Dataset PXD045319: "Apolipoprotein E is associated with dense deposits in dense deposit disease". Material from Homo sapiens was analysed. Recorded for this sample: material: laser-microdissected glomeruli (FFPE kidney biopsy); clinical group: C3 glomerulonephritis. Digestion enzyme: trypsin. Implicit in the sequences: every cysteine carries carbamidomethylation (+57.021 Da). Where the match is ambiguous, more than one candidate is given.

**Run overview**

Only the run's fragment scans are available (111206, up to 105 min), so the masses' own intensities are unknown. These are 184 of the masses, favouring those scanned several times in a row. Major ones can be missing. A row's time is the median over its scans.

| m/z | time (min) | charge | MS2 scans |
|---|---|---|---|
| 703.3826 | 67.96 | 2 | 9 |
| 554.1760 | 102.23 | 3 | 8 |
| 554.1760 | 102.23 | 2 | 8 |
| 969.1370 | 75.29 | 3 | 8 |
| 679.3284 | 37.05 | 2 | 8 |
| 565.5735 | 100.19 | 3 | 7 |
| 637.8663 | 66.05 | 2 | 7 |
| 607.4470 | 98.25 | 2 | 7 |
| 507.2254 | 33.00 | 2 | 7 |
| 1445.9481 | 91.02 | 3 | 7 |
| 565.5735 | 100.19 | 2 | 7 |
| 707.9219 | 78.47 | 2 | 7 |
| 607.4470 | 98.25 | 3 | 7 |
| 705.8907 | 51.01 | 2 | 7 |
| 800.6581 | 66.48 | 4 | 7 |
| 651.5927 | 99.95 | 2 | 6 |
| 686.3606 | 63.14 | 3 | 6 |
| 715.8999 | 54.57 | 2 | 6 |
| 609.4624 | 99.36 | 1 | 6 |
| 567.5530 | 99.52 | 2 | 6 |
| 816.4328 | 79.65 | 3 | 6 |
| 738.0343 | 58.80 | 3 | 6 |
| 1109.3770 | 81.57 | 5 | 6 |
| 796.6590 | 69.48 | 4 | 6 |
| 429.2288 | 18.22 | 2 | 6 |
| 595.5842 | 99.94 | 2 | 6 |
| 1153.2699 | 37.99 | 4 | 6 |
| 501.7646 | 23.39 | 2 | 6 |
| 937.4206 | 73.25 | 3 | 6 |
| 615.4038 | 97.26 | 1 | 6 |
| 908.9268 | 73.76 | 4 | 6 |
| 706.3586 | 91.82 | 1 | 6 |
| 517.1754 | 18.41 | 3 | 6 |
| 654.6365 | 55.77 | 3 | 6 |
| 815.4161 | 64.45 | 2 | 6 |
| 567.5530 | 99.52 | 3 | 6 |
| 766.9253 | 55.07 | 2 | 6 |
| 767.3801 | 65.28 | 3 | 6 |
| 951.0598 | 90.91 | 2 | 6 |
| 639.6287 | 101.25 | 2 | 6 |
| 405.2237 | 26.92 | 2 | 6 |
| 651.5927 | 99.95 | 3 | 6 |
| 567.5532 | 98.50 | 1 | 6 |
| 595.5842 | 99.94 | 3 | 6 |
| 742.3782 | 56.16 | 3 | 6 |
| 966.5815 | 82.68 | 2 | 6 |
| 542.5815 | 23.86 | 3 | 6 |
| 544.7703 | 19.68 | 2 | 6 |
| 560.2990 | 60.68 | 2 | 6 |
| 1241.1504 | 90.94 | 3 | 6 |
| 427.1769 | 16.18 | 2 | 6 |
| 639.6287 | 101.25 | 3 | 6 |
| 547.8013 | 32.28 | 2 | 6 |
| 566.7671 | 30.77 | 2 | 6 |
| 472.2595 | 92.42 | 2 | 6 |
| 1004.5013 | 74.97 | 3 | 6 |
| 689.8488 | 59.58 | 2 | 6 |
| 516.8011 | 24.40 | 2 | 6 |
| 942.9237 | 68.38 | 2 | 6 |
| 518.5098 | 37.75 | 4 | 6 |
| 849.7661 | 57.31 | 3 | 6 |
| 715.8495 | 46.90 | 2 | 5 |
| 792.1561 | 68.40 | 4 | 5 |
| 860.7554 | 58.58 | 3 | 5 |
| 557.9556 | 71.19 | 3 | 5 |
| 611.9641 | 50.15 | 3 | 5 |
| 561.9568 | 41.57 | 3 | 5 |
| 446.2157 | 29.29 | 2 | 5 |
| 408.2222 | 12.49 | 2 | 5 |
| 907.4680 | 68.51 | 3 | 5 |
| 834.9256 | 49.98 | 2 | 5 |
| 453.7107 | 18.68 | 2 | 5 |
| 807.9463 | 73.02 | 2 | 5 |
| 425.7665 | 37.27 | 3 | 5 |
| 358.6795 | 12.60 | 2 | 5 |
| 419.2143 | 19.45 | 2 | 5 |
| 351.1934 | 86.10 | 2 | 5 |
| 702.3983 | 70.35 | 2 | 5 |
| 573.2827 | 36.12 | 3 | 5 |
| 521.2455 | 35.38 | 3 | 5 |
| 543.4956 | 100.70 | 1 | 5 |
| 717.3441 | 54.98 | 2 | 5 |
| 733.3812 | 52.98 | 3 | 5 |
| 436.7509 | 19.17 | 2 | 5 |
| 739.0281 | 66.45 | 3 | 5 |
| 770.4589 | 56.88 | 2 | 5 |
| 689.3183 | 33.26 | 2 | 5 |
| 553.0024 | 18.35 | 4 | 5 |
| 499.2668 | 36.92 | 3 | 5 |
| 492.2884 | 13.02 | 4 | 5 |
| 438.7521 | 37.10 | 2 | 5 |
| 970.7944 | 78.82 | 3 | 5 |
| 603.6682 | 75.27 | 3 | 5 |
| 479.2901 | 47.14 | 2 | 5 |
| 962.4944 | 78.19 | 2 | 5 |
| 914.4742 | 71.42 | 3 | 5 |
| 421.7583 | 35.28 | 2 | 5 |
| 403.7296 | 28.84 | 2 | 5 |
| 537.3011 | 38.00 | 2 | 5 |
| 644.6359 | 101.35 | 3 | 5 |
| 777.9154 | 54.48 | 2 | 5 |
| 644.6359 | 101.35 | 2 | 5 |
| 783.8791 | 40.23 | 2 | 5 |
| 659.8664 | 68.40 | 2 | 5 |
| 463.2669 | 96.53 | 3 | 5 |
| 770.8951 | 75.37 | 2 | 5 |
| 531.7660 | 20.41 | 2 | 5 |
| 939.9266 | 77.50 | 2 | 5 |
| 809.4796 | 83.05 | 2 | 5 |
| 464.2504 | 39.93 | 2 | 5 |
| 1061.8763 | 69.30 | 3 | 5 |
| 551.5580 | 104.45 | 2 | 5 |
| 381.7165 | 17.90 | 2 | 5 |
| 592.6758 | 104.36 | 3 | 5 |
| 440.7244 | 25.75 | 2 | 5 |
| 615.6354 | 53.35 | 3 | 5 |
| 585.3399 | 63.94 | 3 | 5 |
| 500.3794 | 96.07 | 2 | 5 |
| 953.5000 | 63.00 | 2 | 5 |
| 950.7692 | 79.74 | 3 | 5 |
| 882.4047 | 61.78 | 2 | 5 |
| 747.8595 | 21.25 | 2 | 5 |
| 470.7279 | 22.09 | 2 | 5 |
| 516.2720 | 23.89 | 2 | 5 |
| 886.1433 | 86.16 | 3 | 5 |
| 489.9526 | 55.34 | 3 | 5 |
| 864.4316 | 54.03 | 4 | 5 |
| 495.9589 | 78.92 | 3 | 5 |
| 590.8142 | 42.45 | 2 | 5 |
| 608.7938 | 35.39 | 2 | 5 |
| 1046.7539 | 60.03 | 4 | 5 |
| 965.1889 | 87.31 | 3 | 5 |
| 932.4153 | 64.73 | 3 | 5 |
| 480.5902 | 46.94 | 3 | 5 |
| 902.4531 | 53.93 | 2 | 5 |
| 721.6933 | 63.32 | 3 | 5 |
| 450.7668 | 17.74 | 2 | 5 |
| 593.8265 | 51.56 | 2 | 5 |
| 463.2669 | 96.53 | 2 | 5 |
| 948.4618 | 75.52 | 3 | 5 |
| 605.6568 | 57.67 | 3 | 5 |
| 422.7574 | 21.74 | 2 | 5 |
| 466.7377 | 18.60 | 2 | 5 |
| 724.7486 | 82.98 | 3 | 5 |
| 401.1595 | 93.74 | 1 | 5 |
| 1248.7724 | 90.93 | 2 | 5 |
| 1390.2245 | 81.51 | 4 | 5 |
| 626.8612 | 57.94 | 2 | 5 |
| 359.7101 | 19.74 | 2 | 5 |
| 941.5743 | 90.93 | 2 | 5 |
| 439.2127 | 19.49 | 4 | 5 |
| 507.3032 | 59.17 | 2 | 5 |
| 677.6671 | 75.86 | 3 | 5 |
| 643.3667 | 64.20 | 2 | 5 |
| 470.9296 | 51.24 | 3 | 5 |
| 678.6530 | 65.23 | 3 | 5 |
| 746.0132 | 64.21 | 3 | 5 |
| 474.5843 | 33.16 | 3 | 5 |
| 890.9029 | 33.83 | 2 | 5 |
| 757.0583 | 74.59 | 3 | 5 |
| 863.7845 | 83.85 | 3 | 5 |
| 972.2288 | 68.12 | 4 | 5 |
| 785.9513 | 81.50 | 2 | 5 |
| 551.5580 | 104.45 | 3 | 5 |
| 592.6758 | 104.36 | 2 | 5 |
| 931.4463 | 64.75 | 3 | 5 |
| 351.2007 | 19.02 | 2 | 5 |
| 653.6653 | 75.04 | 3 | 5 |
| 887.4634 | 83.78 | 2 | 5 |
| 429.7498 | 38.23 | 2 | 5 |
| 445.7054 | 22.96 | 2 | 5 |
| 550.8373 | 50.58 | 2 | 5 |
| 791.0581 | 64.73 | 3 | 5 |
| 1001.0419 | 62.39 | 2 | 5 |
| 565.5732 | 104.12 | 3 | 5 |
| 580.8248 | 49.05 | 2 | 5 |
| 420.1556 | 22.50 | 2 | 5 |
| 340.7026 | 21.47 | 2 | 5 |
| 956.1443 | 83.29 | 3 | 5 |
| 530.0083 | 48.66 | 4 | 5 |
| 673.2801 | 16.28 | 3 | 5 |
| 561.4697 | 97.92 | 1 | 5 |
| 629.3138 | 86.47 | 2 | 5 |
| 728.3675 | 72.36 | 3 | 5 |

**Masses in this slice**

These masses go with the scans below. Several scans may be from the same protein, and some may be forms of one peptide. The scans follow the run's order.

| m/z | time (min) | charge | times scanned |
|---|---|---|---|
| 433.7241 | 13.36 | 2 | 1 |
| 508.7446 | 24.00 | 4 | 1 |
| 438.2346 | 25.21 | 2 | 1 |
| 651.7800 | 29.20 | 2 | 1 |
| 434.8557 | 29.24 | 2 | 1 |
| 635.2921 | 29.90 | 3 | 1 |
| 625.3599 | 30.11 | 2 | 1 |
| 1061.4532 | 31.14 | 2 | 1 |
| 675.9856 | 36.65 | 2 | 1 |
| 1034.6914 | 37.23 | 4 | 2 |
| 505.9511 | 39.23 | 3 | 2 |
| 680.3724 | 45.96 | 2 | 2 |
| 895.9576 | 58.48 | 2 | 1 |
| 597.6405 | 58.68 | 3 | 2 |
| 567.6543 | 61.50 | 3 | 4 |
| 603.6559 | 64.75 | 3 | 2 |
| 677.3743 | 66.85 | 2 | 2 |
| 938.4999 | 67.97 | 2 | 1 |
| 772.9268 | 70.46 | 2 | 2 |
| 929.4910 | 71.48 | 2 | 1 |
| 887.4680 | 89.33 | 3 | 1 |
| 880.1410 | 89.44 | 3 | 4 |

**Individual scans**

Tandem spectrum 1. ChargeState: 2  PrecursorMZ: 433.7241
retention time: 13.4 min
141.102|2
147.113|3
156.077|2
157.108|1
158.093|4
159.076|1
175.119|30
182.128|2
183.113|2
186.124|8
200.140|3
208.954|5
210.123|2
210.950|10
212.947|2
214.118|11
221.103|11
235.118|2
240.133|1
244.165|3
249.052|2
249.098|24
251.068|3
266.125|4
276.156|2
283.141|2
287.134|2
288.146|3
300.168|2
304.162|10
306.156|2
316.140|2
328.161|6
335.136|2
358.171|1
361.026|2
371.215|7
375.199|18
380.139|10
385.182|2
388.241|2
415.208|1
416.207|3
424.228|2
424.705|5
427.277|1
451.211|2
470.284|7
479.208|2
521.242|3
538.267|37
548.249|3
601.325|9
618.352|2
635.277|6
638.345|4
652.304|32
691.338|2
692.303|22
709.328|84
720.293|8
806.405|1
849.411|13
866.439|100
Match: (-17.03)-QHMVGRR (probable)
Protein: Laminin subunit beta-2 (LAMB2, P55268)
Explained peaks: [(866.439, "precursor"), (175.119, "y1"), (249.098, "b2"), (221.103, "a2"), (380.139, "b3"), (601.325, "y5-NH3"), (371.215, "y3-NH3"), (470.284, "y4-NH3"), (158.093, "y1-NH3"), (388.241, "y3"), (479.208, "b4"), (451.211, "a4"), (618.352, "y5"), (157.108, "y1-H2O")]

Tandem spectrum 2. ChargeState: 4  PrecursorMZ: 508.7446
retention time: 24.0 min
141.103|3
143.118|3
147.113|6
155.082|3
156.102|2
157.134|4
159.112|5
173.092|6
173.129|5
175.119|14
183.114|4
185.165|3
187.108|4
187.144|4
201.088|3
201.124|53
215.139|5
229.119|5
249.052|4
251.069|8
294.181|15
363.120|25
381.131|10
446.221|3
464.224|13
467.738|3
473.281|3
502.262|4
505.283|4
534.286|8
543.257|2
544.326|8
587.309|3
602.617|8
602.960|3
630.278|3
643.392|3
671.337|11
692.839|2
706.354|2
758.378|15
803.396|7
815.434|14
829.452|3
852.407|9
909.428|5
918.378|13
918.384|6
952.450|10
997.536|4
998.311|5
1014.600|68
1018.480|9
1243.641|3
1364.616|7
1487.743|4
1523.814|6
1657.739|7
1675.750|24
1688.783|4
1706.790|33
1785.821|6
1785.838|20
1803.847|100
Match: DLPWRPAEDGHSHACRK (secure)
Protein: Laminin subunit beta-2 (LAMB2, P55268)
Explained peaks: [(1803.847, "y15"), (201.124, "a2"), (1706.790, "y14"), (1785.838, "y15-H2O"), (758.378, "y6"), (671.337, "y5"), (952.450, "y8"), (534.286, "y4"), (1364.616, "y12"), (147.113, "y1"), (173.092, "int(AE-CO)"), (229.119, "b2"), (1688.783, "y14-H2O"), (201.088, "int(AE)"), (446.221, "y3-NH3")]

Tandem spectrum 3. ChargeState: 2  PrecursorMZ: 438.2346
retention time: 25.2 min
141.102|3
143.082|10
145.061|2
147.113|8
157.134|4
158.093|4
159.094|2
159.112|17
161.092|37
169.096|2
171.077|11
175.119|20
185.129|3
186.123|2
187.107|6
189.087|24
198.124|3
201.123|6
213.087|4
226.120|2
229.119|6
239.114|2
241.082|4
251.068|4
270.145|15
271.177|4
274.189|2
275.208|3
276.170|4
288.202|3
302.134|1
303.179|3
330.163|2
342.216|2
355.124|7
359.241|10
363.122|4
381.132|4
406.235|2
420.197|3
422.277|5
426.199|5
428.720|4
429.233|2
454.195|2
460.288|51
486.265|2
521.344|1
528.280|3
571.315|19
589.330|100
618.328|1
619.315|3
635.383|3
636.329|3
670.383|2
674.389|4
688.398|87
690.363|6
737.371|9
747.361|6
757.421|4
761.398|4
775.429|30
Match: (-17.03)-QENVFKK (probable)
Protein: Agrin (AGRN, O00468)
Explained peaks: [(147.113, "y1"), (355.124, "b3"), (422.277, "y3"), (426.199, "a4"), (213.087, "a2"), (241.082, "b2"), (275.208, "y2"), (635.383, "y5"), (429.233, "precursor-H2O++"), (454.195, "b4"), (521.344, "y4")]
Probably mixed in: TSVETALR/2 at m/z 438.74, with y1 175.119, b2 189.087, y2 288.202, y3 359.241, y4 460.288, y5 589.330, y6 688.398, y7 775.429

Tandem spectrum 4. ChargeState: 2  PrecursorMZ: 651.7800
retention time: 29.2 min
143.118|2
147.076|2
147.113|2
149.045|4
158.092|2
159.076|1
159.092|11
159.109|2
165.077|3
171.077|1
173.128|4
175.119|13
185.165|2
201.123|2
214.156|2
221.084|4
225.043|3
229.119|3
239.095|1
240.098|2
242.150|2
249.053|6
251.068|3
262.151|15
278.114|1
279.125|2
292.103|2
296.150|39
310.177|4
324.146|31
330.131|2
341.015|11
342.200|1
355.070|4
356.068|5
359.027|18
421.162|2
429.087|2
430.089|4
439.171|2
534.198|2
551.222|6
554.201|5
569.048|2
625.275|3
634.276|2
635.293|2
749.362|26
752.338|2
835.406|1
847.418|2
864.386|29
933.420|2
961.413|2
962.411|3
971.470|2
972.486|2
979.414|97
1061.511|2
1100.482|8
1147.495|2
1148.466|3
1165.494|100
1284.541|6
Match: HWDDVVCESR (secure)
Protein: Laminin subunit beta-2 (LAMB2, P55268)
Explained peaks: [(1165.494, "y9"), (979.414, "y8"), (296.150, "a2"), (324.146, "b2"), (864.386, "y7"), (749.362, "y6"), (262.151, "y2"), (175.119, "y1"), (159.092, "Imm-W"), (551.222, "y4"), (554.201, "b4"), (1148.466, "y9-NH3"), (534.198, "y4-NH3"), (752.338, "b6"), (158.092, "y1-NH3"), (421.162, "b3-H2O"), (439.171, "b3"), (961.413, "y8-H2O"), (1147.495, "y9-H2O"), (330.131, "int(DDV)")]

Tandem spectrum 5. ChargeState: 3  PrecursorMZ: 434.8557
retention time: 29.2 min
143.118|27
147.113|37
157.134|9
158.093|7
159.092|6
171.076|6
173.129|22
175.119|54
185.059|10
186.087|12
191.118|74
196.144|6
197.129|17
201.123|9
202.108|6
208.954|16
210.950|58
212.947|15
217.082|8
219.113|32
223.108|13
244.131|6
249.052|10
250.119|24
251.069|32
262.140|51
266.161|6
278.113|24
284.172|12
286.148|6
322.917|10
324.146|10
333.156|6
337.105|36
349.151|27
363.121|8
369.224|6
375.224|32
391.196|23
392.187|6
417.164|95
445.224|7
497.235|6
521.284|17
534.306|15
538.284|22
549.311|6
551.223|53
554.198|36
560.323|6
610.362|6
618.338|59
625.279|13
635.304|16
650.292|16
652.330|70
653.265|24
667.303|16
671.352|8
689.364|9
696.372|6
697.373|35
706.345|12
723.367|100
The same neutral mass as scan 4, at another charge and at about the same time. Recurring here: that scan's b2, b4, y1 and y4.
Match: HWDDVVCESR (secure)
Protein: Laminin subunit beta-2 (LAMB2, P55268)
Explained peaks: [(175.119, "y1"), (551.223, "y4"), (554.198, "b4"), (653.265, "b5"), (391.196, "y3"), (650.292, "y5"), (324.146, "b2"), (158.093, "y1-NH3"), (159.092, "Imm-W")]
Probably mixed in: FANYIDK/2 at m/z 435.72, with y1 147.113, b2 219.113, y2 262.140, b3 333.156, y3 375.224, y4 538.284, y5 652.330, y6 723.367

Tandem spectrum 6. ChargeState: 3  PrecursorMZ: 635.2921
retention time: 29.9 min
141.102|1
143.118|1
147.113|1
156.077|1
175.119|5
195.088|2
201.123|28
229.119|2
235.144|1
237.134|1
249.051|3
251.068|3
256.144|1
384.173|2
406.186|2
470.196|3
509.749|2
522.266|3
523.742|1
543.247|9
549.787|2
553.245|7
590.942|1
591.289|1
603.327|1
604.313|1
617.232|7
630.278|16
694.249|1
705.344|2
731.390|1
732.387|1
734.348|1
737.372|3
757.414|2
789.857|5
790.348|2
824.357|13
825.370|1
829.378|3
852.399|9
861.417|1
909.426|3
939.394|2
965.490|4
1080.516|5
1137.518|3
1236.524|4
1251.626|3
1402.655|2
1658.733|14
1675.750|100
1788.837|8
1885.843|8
Compared with scan 2, the neutral mass is about 128.09 Da lighter. Shared peaks include that scan's b2. Shifted by that mass: scan 2's y4 to 406.186 (y3 here), y5 to 543.247 (y4 here), y6 to 630.278 (y5 here), y8 to 824.357 (y7 here), y12 to 1236.524 (y11 here).
Match: DLPWRPAEDGHSHACR (secure)
Protein: Laminin subunit beta-2 (LAMB2, P55268)
Explained peaks: [(1675.750, "y14"), (201.123, "a2"), (630.278, "y5"), (1658.733, "y14-NH3"), (824.357, "y7"), (543.247, "y4"), (1788.837, "y15"), (175.119, "y1"), (1080.516, "b9"), (789.857, "y13++"), (965.490, "b8"), (1236.524, "y11"), (829.378, "y14-H2O++"), (1137.518, "b10"), (470.196, "y8++"), (737.372, "int(PWRPAE)"), (406.186, "y3"), (384.173, "y6++"), (229.119, "b2"), (195.088, "int(GH)"), (939.394, "y8")]

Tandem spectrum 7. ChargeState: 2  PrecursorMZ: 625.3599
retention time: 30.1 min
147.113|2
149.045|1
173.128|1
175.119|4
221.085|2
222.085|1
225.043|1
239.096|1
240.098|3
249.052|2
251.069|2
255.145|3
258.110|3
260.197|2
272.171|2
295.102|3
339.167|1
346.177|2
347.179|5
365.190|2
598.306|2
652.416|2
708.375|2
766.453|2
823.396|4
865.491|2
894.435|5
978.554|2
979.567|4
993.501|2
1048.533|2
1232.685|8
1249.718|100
Match: NRNVNPVALPR (probable)
Protein: Cathepsin G (CTSG, P08311)
Explained peaks: [(1249.718, "precursor"), (175.119, "y1"), (979.567, "y9"), (255.145, "y2-NH3"), (272.171, "y2"), (652.416, "y6"), (598.306, "b5"), (978.554, "b9"), (766.453, "y7")]

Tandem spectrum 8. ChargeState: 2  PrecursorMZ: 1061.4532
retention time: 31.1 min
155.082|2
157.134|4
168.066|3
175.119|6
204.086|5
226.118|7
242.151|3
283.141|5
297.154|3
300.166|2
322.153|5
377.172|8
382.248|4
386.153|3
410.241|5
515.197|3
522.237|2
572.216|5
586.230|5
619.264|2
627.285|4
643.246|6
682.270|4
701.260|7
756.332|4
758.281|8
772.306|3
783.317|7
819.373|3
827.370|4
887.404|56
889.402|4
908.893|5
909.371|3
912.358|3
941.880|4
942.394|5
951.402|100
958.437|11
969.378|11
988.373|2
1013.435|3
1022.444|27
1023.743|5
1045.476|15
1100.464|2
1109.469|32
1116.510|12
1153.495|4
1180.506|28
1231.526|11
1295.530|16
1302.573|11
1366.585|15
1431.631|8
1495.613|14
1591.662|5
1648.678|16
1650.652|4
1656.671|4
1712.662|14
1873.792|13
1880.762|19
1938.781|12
Match: ALGPAGCEADASAPATCAEM(+15.99)R (secure)
Protein: Agrin (AGRN, O00468)
Explained peaks: [(951.402, "y8"), (887.404, "y8-CH4SO"), (1109.469, "y10"), (1180.506, "y11"), (1022.444, "y9"), (1880.762, "y18"), (1295.530, "y12"), (1045.476, "y10-CH4SO"), (1366.585, "y13"), (1712.662, "y16"), (1495.613, "y14"), (1116.510, "y11-CH4SO"), (1302.573, "y13-CH4SO"), (958.437, "y9-CH4SO"), (969.378, "y19++"), (226.118, "int(GPA)"), (783.317, "y6"), (175.119, "y1"), (586.230, "int(PAGCEA)"), (322.153, "y2"), (283.141, "int(GPAG)"), (410.241, "b5"), (942.394, "b10"), (627.285, "b7"), (756.332, "b8"), (682.270, "y5"), (827.370, "b9"), (157.134, "a2"), (1153.495, "b13-H2O"), (242.151, "b3"), (1013.435, "b11"), (1100.464, "b12"), (522.237, "y4"), (155.082, "int(GP)")]

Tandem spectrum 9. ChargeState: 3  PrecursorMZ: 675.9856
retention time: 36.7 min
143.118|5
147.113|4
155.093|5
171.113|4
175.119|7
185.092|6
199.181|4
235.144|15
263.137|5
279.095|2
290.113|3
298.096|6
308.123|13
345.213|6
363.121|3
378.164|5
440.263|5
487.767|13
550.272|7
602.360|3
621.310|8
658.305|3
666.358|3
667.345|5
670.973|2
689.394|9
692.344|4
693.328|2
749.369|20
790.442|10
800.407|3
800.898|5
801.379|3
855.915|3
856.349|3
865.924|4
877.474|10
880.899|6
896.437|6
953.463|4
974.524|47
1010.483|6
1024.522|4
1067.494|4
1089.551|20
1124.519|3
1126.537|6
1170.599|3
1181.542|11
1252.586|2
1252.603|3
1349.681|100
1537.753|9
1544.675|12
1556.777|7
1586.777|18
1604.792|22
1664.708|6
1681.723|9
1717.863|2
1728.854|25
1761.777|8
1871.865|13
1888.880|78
Match: HCELCRPFFYRDPTK (probable)
Protein: Laminin subunit beta-2 (LAMB2, P55268)
Explained peaks: [(1888.880, "y14"), (1728.854, "y13"), (1871.865, "y14-NH3"), (1681.723, "b12"), (880.899, "b13-H2O++"), (298.096, "b2"), (1664.708, "b12-NH3"), (345.213, "y3"), (147.113, "y1"), (1170.599, "y9"), (800.407, "y12++"), (856.349, "b6"), (855.915, "y13-H2O++")]
Probably mixed in: VYDPSTSTLNVR/2 at m/z 676.35, with y1 175.119, b2 263.137, b3 378.164, y5 602.360, y6 689.394, y7 790.442, y8 877.474, y9 974.524, y10 1089.551

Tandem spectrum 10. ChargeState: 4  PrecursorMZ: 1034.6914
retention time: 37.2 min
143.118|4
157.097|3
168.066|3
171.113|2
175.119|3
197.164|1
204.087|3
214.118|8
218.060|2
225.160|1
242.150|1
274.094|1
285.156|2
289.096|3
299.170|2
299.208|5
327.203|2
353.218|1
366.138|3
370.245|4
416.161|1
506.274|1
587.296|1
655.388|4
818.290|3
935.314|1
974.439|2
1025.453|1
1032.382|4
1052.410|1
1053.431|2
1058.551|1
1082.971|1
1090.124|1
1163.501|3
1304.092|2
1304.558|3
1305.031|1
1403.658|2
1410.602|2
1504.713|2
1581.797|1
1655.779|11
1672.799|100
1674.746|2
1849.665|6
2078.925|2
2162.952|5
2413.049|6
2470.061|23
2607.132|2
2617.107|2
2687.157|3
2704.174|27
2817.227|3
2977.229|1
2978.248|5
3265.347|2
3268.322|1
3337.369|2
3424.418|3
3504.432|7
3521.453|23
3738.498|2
Match: GVGLAGCPSACQCNPHGSYGGTCDPATGQCSCRPGVGGLR (secure)
Protein: Agrin (AGRN, O00468)
Explained peaks: [(1672.799, "y16"), (2704.174, "y26"), (3521.453, "y33"), (2470.061, "y24"), (1655.779, "y16-NH3"), (214.118, "b3"), (3504.432, "y33-NH3"), (2413.049, "y23"), (2162.952, "y21"), (2978.248, "y28"), (299.208, "a4"), (655.388, "y7"), (143.118, "int(GL-CO)"), (1163.501, "y22++"), (157.097, "b2"), (2687.157, "y26-NH3"), (289.096, "int(CQ)"), (175.119, "y1"), (3424.418, "y32"), (3337.369, "y31"), (1504.713, "y14"), (3738.498, "y35"), (2607.132, "y25"), (1403.658, "y13"), (327.203, "b4"), (218.060, "int(GC)"), (974.439, "y18++"), (171.113, "int(GL)"), (299.170, "int(GLAG)"), (416.161, "int(CPSA)"), (242.150, "int(GLA)"), (1058.551, "y10")]

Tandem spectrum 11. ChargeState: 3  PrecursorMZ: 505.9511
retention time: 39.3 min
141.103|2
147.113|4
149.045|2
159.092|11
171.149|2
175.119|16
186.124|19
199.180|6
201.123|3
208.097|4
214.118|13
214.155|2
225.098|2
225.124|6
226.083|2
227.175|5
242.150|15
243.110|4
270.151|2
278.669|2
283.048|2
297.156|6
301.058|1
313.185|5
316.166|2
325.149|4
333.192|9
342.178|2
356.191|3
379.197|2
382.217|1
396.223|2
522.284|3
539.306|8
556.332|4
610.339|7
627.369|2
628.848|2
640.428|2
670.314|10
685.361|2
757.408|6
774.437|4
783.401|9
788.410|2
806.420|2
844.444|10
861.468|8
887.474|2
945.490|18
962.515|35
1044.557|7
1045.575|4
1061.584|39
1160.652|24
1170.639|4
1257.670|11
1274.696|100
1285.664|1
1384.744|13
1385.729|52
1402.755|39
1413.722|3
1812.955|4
Match: IQNVVTSFAPQRR (secure)
Protein: Laminin subunit beta-2 (LAMB2, P55268)
Explained peaks: [(1274.696, "y11"), (1385.729, "y12-NH3"), (1402.755, "y12"), (1061.584, "y9"), (962.515, "y8"), (1160.652, "y10"), (186.124, "int(NV-CO)"), (945.490, "y8-NH3"), (175.119, "y1"), (242.150, "b2"), (214.118, "int(NV)"), (1384.744, "y12-H2O"), (1257.670, "y11-NH3"), (844.444, "y7-NH3"), (861.468, "y7"), (539.306, "y4-NH3"), (610.339, "y5-NH3"), (1044.557, "y9-NH3"), (225.124, "b2-NH3"), (757.408, "y6-NH3"), (297.156, "int(APQ)"), (313.185, "int(NVV)"), (556.332, "y4"), (243.110, "int(QN)"), (774.437, "y6"), (201.123, "int(VT)"), (356.191, "b3"), (628.848, "y11-H2O++"), (316.166, "int(FAP)"), (627.369, "y5"), (214.155, "a2"), (278.669, "y4++"), (342.178, "int(QNV)"), (382.217, "int(PQR)")]

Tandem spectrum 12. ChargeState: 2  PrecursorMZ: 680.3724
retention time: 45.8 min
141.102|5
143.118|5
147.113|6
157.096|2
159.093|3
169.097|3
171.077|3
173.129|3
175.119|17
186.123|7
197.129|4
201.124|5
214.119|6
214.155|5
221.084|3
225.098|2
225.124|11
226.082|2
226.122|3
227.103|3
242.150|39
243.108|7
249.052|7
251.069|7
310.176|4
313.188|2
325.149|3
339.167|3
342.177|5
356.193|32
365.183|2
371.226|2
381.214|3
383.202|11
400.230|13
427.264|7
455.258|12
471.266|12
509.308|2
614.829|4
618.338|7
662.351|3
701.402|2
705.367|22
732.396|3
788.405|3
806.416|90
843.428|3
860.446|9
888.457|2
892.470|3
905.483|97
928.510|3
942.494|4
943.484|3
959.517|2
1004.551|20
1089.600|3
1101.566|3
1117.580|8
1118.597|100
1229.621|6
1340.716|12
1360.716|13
Compared with scan 11, the neutral mass is about 156.10 Da lighter. Shared peaks include that scan's b2, b3 and y1. Shifted by that mass: scan 11's y4 to 400.230 (y3 here), y5 to 471.266 (y4 here), y6 to 618.338 (y5 here), y7 to 705.367 (y6 here), y8 to 806.416 (y7 here).
Match: IQNVVTSFAPQR (secure)
Protein: Laminin subunit beta-2 (LAMB2, P55268)
Explained peaks: [(1118.597, "y10"), (905.483, "y8"), (806.416, "y7"), (242.150, "b2"), (356.193, "b3"), (705.367, "y6"), (1004.551, "y9"), (175.119, "y1"), (400.230, "y3"), (455.258, "b4"), (471.266, "y4"), (383.202, "y3-NH3"), (225.124, "b2-NH3"), (186.123, "int(NV-CO)"), (618.338, "y5"), (243.108, "int(QN)"), (427.264, "a4"), (1229.621, "y11-NH3"), (214.119, "int(NV)"), (201.124, "int(VT)"), (214.155, "a2"), (342.177, "int(QNV)"), (141.102, "int(AP-CO)"), (614.829, "y11-H2O++"), (943.484, "b9-NH3"), (173.129, "int(VT-CO)"), (169.097, "int(AP)"), (1101.566, "y10-NH3"), (788.405, "y7-H2O"), (339.167, "b3-NH3"), (888.457, "y8-NH3"), (313.188, "int(NVV)")]

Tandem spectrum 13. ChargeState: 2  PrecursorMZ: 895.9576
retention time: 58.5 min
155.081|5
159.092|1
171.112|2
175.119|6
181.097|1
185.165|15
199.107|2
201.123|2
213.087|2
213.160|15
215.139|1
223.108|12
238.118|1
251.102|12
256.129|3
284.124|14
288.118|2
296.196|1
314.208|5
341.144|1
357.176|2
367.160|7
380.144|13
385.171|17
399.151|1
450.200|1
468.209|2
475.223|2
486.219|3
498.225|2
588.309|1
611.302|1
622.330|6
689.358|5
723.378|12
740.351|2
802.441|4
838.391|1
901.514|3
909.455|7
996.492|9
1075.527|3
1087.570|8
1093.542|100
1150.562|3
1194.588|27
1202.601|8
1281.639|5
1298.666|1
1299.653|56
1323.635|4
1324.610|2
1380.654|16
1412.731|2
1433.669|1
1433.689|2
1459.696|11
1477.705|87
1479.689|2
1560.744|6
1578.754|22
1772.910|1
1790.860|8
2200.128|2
Match: LVTPGETPSWTGSGFVR (secure)
Protein: Laminin subunit beta-2 (LAMB2, P55268)
Explained peaks: [(1093.542, "y10"), (1477.705, "y14"), (1194.588, "y11"), (1578.754, "y15"), (385.171, "int(TPGE)"), (1380.654, "y13"), (213.160, "b2"), (185.165, "a2"), (284.124, "int(PGE)"), (723.378, "y7"), (1459.696, "y14-H2O"), (996.492, "y9"), (909.455, "y8"), (622.330, "y6"), (175.119, "y1"), (1560.744, "y15-H2O"), (155.081, "int(PG)"), (314.208, "b3"), (1323.635, "y12"), (1075.527, "y10-H2O"), (256.129, "int(TPG)"), (199.107, "int(TP)"), (201.123, "int(VT)"), (288.118, "int(GET)"), (171.112, "int(TP-CO)"), (159.092, "Imm-W"), (181.097, "int(TP-H2O)"), (238.118, "int(TPG-H2O)"), (296.196, "b3-H2O")]

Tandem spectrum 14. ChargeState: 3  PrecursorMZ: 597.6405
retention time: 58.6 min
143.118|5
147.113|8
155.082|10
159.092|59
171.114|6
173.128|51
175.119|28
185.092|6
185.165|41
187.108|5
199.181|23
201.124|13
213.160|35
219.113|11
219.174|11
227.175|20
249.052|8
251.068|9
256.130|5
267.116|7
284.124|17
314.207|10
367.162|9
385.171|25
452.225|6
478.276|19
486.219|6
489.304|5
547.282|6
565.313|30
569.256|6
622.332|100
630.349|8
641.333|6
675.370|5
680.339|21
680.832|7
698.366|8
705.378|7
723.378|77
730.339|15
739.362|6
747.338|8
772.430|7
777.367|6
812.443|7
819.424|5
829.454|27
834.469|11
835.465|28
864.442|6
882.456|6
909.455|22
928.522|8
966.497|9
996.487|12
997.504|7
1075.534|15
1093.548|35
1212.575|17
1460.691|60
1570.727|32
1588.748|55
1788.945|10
Same neutral mass as scan 13, at another charge and at about the same time. Recurring here: scan 13's b2, b3, y1, y6, y7, y8, y9 and y10.
Match: LVTPGETPSWTGSGFVR (secure)
Protein: Laminin subunit beta-2 (LAMB2, P55268)
Explained peaks: [(622.332, "y6"), (723.378, "y7"), (1460.691, "y14-NH3"), (159.092, "Imm-W"), (173.128, "int(VT-CO)"), (185.165, "a2"), (213.160, "b2"), (1093.548, "y10"), (565.313, "y5"), (175.119, "y1"), (385.171, "int(TPGE)"), (909.455, "y8"), (478.276, "y4"), (284.124, "int(PGE)"), (1075.534, "y10-H2O"), (201.124, "int(VT)"), (996.487, "y9"), (155.082, "int(PG)"), (314.207, "b3"), (698.366, "b7"), (569.256, "int(PGETPS)"), (547.282, "y10++"), (739.362, "y14++"), (185.092, "int(PS)"), (882.456, "b9"), (864.442, "b9-H2O"), (256.130, "int(TPG)")]

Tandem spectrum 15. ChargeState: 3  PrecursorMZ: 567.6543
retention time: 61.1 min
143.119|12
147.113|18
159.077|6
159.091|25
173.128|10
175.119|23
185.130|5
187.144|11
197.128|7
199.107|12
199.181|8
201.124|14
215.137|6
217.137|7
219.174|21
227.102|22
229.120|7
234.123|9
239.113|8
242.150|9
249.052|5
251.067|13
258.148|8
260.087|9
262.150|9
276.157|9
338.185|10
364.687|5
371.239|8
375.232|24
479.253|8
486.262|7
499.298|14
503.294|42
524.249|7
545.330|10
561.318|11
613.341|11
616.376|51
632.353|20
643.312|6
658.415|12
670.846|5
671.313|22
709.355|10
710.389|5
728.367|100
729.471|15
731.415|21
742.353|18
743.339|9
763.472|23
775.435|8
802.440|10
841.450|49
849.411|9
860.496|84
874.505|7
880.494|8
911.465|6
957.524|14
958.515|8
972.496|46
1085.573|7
Match: RTIQNDIMLLQLSR (secure)
Protein: Cathepsin G (CTSG, P08311)
Explained peaks: [(728.367, "b6"), (860.496, "y7"), (616.376, "y5"), (841.450, "b7"), (972.496, "b8"), (503.294, "y4"), (375.232, "y3"), (175.119, "y1"), (201.124, "int(LS)"), (499.298, "b4"), (187.144, "int(TI-CO)"), (613.341, "b5"), (173.128, "int(LS-CO)"), (262.150, "y2"), (242.150, "int(IQ)"), (371.239, "b3"), (1085.573, "b9"), (486.262, "y4-NH3"), (197.128, "int(TI-H2O)"), (229.120, "int(DI)"), (215.137, "int(TI)"), (364.687, "b6++")]

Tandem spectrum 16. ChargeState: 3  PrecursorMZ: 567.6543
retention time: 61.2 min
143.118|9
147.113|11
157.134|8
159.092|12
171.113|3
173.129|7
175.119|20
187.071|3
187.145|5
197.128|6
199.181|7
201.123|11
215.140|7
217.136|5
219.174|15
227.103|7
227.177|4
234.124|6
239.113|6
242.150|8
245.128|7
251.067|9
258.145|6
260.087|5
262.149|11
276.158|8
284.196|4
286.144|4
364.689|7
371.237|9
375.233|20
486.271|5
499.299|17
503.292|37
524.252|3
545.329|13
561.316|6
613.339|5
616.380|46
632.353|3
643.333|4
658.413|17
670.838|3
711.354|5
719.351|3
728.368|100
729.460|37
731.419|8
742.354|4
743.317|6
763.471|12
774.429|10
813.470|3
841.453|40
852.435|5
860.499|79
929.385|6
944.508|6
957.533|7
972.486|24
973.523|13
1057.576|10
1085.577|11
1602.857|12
Same precursor as scan 15 and at about the same time. Recurring here: scan 15's b8, b9, y1, y2, y3, y4, y5 and y7.
Match: RTIQNDIMLLQLSR (secure)
Protein: Cathepsin G (CTSG, P08311)
Explained peaks: [(728.368, "b6"), (860.499, "y7"), (616.380, "y5"), (841.453, "b7"), (729.460, "y6"), (503.292, "y4"), (972.486, "b8"), (175.119, "y1"), (375.233, "y3"), (499.299, "b4"), (1085.577, "b9"), (262.149, "y2"), (201.123, "int(LS)"), (1057.576, "a9"), (371.237, "b3"), (242.150, "int(IQ)"), (173.129, "int(LS-CO)"), (364.689, "b6++"), (199.181, "int(LL-CO)"), (245.128, "y2-NH3"), (215.140, "int(TI)"), (197.128, "int(TI-H2O)"), (613.339, "b5"), (187.145, "int(TI-CO)"), (486.271, "y4-NH3"), (711.354, "b6-NH3"), (227.177, "int(LL)")]

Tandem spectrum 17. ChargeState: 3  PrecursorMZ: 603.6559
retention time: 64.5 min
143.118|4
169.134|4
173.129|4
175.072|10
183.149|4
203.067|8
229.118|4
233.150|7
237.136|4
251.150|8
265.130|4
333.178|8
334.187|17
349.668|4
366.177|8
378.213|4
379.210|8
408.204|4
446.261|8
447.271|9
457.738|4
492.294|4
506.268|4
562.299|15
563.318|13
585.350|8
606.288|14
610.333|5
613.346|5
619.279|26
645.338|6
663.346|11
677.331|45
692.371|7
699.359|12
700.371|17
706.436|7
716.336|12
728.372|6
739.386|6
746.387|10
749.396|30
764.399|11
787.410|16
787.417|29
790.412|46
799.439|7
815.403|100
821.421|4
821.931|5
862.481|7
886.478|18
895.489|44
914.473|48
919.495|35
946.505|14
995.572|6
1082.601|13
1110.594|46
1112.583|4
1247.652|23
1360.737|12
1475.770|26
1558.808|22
Match: DSPRYPVVPVHLDTTI (secure)
Protein: Eosinophil cationic protein (RNASE3, P12724)
Explained peaks: [(815.403, "b7"), (914.473, "b8"), (1110.594, "b10"), (895.489, "y8"), (1475.770, "b13"), (619.279, "b5"), (1247.652, "b11"), (1558.808, "b14-H2O"), (886.478, "a8"), (334.187, "int(PVH)"), (787.410, "a7"), (562.299, "int(PVHLD)"), (1082.601, "a10"), (699.359, "y6"), (716.336, "b6"), (1360.737, "b12"), (663.346, "int(PVHLDT)"), (175.072, "a2"), (447.271, "int(PVHL)"), (366.177, "int(HLD)"), (251.150, "int(HL)"), (203.067, "b2"), (233.150, "y2"), (613.346, "int(PRYPV)"), (229.118, "int(LD)"), (506.268, "b9++"), (408.204, "b7++"), (457.738, "b8++"), (237.136, "int(VH)"), (349.668, "b6-H2O++")]
Probably mixed in: VAHALAEGLGVIACIGEK/3 at m/z 603.33, with y3 333.178, b4 379.210, y4 446.261, b5 492.294, y5 606.288, y6 677.331, b7 692.371, b8 749.396, y7 790.412, b9 862.481, b10 919.495, y9 946.505

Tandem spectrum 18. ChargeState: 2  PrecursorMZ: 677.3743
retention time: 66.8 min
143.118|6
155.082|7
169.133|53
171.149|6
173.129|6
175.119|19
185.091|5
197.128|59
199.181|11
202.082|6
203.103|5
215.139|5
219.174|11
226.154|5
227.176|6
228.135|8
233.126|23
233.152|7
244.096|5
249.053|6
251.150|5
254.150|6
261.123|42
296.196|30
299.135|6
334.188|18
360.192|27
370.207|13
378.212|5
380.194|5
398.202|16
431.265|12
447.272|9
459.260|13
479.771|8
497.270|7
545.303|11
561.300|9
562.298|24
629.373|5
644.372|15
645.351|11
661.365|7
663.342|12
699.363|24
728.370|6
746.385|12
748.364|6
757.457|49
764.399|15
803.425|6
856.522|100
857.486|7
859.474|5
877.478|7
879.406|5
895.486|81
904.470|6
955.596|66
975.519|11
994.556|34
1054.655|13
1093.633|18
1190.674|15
Compared with scan 17, the neutral mass is about 455.21 Da lighter. Recurring here: scan 17's y2, y6 and y8. Shifted by that mass: that scan's b6 to 261.123 (b2 here), b7 to 360.192 (b3 here), b8 to 459.260 (b4 here).
Match: YPVVPVHLDTTI (secure)
Protein: Eosinophil cationic protein (RNASE3, P12724)
Explained peaks: [(895.486, "y8"), (261.123, "b2"), (994.556, "y9"), (296.196, "int(PVV)"), (360.192, "b3"), (699.363, "y6"), (562.298, "y5"), (233.126, "a2"), (1093.633, "y10"), (334.188, "int(PVH)"), (1190.674, "y11"), (459.260, "b4"), (431.265, "a4"), (663.342, "int(PVHLDT)"), (447.272, "int(PVHL)"), (561.300, "b10++"), (233.152, "y2"), (877.478, "y8-H2O"), (629.373, "int(PVVPVH)"), (215.139, "y2-H2O")]
Probably mixed in: SGGPVVVLVQLER/2 at m/z 676.90, with y1 175.119, b3 202.082, b4 299.135, b5 398.202, b6 497.270, y4 545.303, y5 644.372, y6 757.457, y7 856.522, y8 955.596, y9 1054.655

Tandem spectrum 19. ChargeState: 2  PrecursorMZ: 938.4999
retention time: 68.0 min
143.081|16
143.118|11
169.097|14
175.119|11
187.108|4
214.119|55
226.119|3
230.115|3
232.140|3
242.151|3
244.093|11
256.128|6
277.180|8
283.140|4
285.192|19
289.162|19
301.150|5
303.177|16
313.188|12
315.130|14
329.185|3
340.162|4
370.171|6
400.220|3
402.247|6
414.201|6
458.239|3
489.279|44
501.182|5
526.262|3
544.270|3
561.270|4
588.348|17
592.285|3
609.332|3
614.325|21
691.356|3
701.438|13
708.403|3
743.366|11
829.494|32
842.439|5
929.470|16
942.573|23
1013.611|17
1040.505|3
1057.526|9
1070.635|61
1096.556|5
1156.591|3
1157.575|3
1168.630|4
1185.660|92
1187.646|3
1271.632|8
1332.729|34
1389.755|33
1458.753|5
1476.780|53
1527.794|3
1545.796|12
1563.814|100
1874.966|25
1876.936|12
Match: AAAVSSGFDGAIQLVSLGGR (secure)
Protein: Agrin (AGRN, O00468)
Explained peaks: [(1563.814, "y16"), (1185.660, "y12"), (1070.635, "y11"), (214.119, "b3"), (1476.780, "y15"), (489.279, "y5"), (1332.729, "y13"), (1389.755, "y14"), (829.494, "y8"), (942.573, "y9"), (289.162, "y3"), (285.192, "a4"), (1013.611, "y10"), (588.348, "y6"), (143.081, "b2"), (169.097, "int(VS-H2O)"), (701.438, "y7"), (1545.796, "y16-H2O"), (313.188, "b4"), (244.093, "int(DGA)"), (175.119, "y1"), (1271.632, "b14-NH3"), (402.247, "y4"), (1168.630, "y12-NH3"), (187.108, "int(VS)"), (400.220, "b5"), (329.185, "int(AAVS)"), (526.262, "b7-H2O"), (242.151, "int(IQ)"), (544.270, "b7"), (232.140, "y2")]

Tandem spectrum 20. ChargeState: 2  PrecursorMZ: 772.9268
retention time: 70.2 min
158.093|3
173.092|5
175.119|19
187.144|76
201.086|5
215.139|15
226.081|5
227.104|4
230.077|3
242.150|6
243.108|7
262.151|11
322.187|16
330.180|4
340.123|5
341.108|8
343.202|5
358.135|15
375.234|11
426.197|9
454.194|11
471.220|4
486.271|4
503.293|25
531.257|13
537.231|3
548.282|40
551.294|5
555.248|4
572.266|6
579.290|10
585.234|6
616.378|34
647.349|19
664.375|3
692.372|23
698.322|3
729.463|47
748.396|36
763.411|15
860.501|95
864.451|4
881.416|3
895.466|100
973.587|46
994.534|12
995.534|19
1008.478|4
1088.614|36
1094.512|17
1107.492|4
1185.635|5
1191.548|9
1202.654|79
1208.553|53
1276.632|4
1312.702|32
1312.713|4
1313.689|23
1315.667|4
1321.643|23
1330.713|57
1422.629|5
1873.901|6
Relative to scan 15, this peptide measures about 156.10 Da lighter. Recurring here: that scan's y1, y2, y3, y4, y5 and y7. Shifted by that mass: scan 15's b3 to 215.139 (b2 here), b6 to 572.266 (b5 here).
Match: TIQNDIMLLQLSR (secure)
Protein: Cathepsin G (CTSG, P08311)
Explained peaks: [(860.501, "y7"), (1202.654, "y10"), (187.144, "a2"), (1330.713, "y11"), (729.463, "y6"), (973.587, "y8"), (1088.614, "y9"), (616.378, "y5"), (1312.702, "y11-H2O"), (503.293, "y4"), (1313.689, "y11-NH3"), (175.119, "y1"), (215.139, "b2"), (358.135, "int(QND)"), (375.234, "y3"), (262.151, "y2"), (243.108, "int(QN)"), (572.266, "b5"), (242.150, "int(IQ)"), (1185.635, "y10-NH3"), (486.271, "y4-NH3"), (471.220, "int(IQND)"), (230.077, "int(ND)"), (158.093, "y1-NH3")]
Probably mixed in: AELQHIATDDNLVFTVPEFR/3 at m/z 772.39, with b2 201.086, y2 322.187, y4 548.282, b5 579.290, y5 647.349, b6 692.372, y6 748.396, b7 763.411, b8 864.451, y7 895.466, y8 994.534, b10 1094.512, b11 1208.553, b12 1321.643

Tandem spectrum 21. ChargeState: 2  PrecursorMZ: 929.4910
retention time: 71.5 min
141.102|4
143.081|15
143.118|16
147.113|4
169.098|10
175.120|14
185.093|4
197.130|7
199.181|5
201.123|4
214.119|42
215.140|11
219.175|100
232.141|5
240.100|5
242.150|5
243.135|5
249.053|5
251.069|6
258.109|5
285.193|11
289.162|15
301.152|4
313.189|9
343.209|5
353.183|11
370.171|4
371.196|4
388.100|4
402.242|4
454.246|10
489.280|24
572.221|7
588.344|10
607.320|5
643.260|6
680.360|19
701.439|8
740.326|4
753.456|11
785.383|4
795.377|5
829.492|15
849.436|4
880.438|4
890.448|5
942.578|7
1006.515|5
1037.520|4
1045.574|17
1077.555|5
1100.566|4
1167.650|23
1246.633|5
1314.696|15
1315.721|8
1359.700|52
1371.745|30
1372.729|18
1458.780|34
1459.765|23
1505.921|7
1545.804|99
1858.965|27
Compared with scan 19, this peptide measures about 18.02 Da lighter. The peaks in common include scan 19's y2, y3, y4, y5, y6, y7, y8 and y9. Shifted by that mass: that scan's y12 to 1167.650, y14 to 1371.745, y15 to 1458.780, y16 to 1545.804.
Match: AAAVSSGFD(-18.01)GAIQLVSLGGR (probable)
Protein: Agrin (AGRN, O00468)
Explained peaks: [(1545.804, "y16"), (214.119, "b3"), (1458.780, "y15"), (1371.745, "y14"), (489.280, "y5"), (1167.650, "y12"), (289.162, "y3"), (829.492, "y8"), (143.081, "b2"), (175.120, "y1"), (285.193, "a4"), (588.344, "y6"), (313.189, "b4"), (701.439, "y7"), (942.578, "y9"), (232.141, "y2"), (242.150, "int(IQ)"), (402.242, "y4"), (201.123, "int(SL)")]

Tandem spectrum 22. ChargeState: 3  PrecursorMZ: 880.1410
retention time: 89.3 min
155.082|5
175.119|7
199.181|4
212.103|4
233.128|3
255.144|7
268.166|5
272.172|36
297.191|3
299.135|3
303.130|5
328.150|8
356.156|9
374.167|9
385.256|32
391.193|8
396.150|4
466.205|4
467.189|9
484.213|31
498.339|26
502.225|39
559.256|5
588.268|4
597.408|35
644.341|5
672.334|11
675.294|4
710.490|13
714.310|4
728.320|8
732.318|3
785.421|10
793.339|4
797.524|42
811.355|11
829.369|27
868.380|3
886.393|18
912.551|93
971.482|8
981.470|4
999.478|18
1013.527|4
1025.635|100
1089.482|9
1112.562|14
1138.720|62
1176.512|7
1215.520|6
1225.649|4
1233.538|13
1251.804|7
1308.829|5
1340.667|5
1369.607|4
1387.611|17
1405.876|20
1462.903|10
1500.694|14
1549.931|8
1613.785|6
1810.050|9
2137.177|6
Match: TGGSAQPETPYSGPGLLIDSLVLLPR (secure)
Protein: Laminin subunit beta-2 (LAMB2, P55268)
Explained peaks: [(1025.635, "y9"), (912.551, "y8"), (1138.720, "y10"), (797.524, "y7"), (502.225, "b6"), (272.172, "y2"), (597.408, "y5"), (385.256, "y3"), (484.213, "b6-H2O"), (829.369, "b9"), (498.339, "y4"), (1405.876, "y13"), (1387.611, "b15"), (1500.694, "b16"), (1233.538, "b13"), (710.490, "y6"), (811.355, "b9-H2O"), (1462.903, "y14"), (374.167, "b5"), (1810.050, "y17"), (356.156, "b5-H2O"), (1089.482, "b11"), (328.150, "int(PET)"), (1549.931, "y15"), (728.320, "b8"), (175.119, "y1"), (1251.804, "y11"), (255.144, "y2-NH3"), (1176.512, "b12"), (2137.177, "y20"), (1215.520, "b13-H2O"), (1613.785, "b17"), (268.166, "int(PGL)"), (1308.829, "y12"), (155.082, "int(GP)"), (303.130, "b4"), (588.268, "int(PETPY)"), (212.103, "int(GPG)"), (675.294, "int(PETPYS)"), (1369.607, "b15-H2O"), (299.135, "int(SGPG)")]

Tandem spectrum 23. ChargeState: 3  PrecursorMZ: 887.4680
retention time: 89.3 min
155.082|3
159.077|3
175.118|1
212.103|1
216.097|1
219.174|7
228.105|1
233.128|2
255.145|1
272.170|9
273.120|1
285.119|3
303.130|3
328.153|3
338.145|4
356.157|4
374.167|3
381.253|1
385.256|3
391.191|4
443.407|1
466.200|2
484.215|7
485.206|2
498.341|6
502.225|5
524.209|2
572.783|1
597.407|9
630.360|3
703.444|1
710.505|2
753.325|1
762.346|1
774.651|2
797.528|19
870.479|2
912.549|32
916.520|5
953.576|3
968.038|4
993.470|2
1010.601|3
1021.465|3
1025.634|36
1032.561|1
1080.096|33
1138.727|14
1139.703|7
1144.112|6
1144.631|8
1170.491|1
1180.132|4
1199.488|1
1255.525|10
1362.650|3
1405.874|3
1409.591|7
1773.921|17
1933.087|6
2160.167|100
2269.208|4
Match: no reliable match

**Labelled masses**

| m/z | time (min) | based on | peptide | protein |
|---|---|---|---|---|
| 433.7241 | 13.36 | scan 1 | (-17.03)-QHMVGRR | LAMB2 |
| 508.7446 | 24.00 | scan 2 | DLPWRPAEDGHSHACRK | LAMB2 |
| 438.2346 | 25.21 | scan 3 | (-17.03)-QENVFKK | AGRN |
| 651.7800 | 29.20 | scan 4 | HWDDVVCESR | LAMB2 |
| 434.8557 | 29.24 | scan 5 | HWDDVVCESR | LAMB2 |
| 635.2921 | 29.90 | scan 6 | DLPWRPAEDGHSHACR | LAMB2 |
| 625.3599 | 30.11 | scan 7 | NRNVNPVALPR | CTSG |
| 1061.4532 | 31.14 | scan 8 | ALGPAGCEADASAPATCAEM(+15.99)R | AGRN |
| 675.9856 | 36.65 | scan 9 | HCELCRPFFYRDPTK | LAMB2 |
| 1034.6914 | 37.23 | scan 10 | GVGLAGCPSACQCNPHGSYGGTCDPATGQCSCRPGVGGLR | AGRN |
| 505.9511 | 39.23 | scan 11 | IQNVVTSFAPQRR | LAMB2 |
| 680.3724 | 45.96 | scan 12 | IQNVVTSFAPQR | LAMB2 |
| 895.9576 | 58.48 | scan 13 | LVTPGETPSWTGSGFVR | LAMB2 |
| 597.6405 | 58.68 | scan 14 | LVTPGETPSWTGSGFVR | LAMB2 |
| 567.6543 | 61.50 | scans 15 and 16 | RTIQNDIMLLQLSR | CTSG |
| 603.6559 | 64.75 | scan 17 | DSPRYPVVPVHLDTTI | RNASE3 |
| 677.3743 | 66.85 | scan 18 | YPVVPVHLDTTI | RNASE3 |
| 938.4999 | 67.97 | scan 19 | AAAVSSGFDGAIQLVSLGGR | AGRN |
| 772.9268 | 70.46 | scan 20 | TIQNDIMLLQLSR | CTSG |
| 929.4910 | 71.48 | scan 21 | AAAVSSGFD(-18.01)GAIQLVSLGGR | AGRN |
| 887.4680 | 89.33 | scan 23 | no label | - |
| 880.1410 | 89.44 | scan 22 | TGGSAQPETPYSGPGLLIDSLVLLPR | LAMB2 |

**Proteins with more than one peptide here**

- Scans 1, 2, 4, 5, 6, 9, 11, 12, 13, 14 and 22: 9 peptides of Laminin subunit beta-2 (LAMB2, P55268). These scans cover residues 108-120, 196-205, 330-346, 385-399, 545-551, 585-601 and 698-723 of its 1798 residues.
- Scans 3, 8, 10, 19 and 21: 4 peptides of Agrin (AGRN, O00468). These scans cover residues 306-312, 783-822, 885-905 and 1781-1800 of its 2068 residues.
- Scans 7, 15, 16 and 20: 3 peptides of Cathepsin G (CTSG, P08311). These scans cover residues 103-116 and 121-131 of its 255 residues.
- Scans 17 and 18: 2 peptides of Eosinophil cationic protein (RNASE3, P12724). These scans cover residues 145-160 of its 160 residues.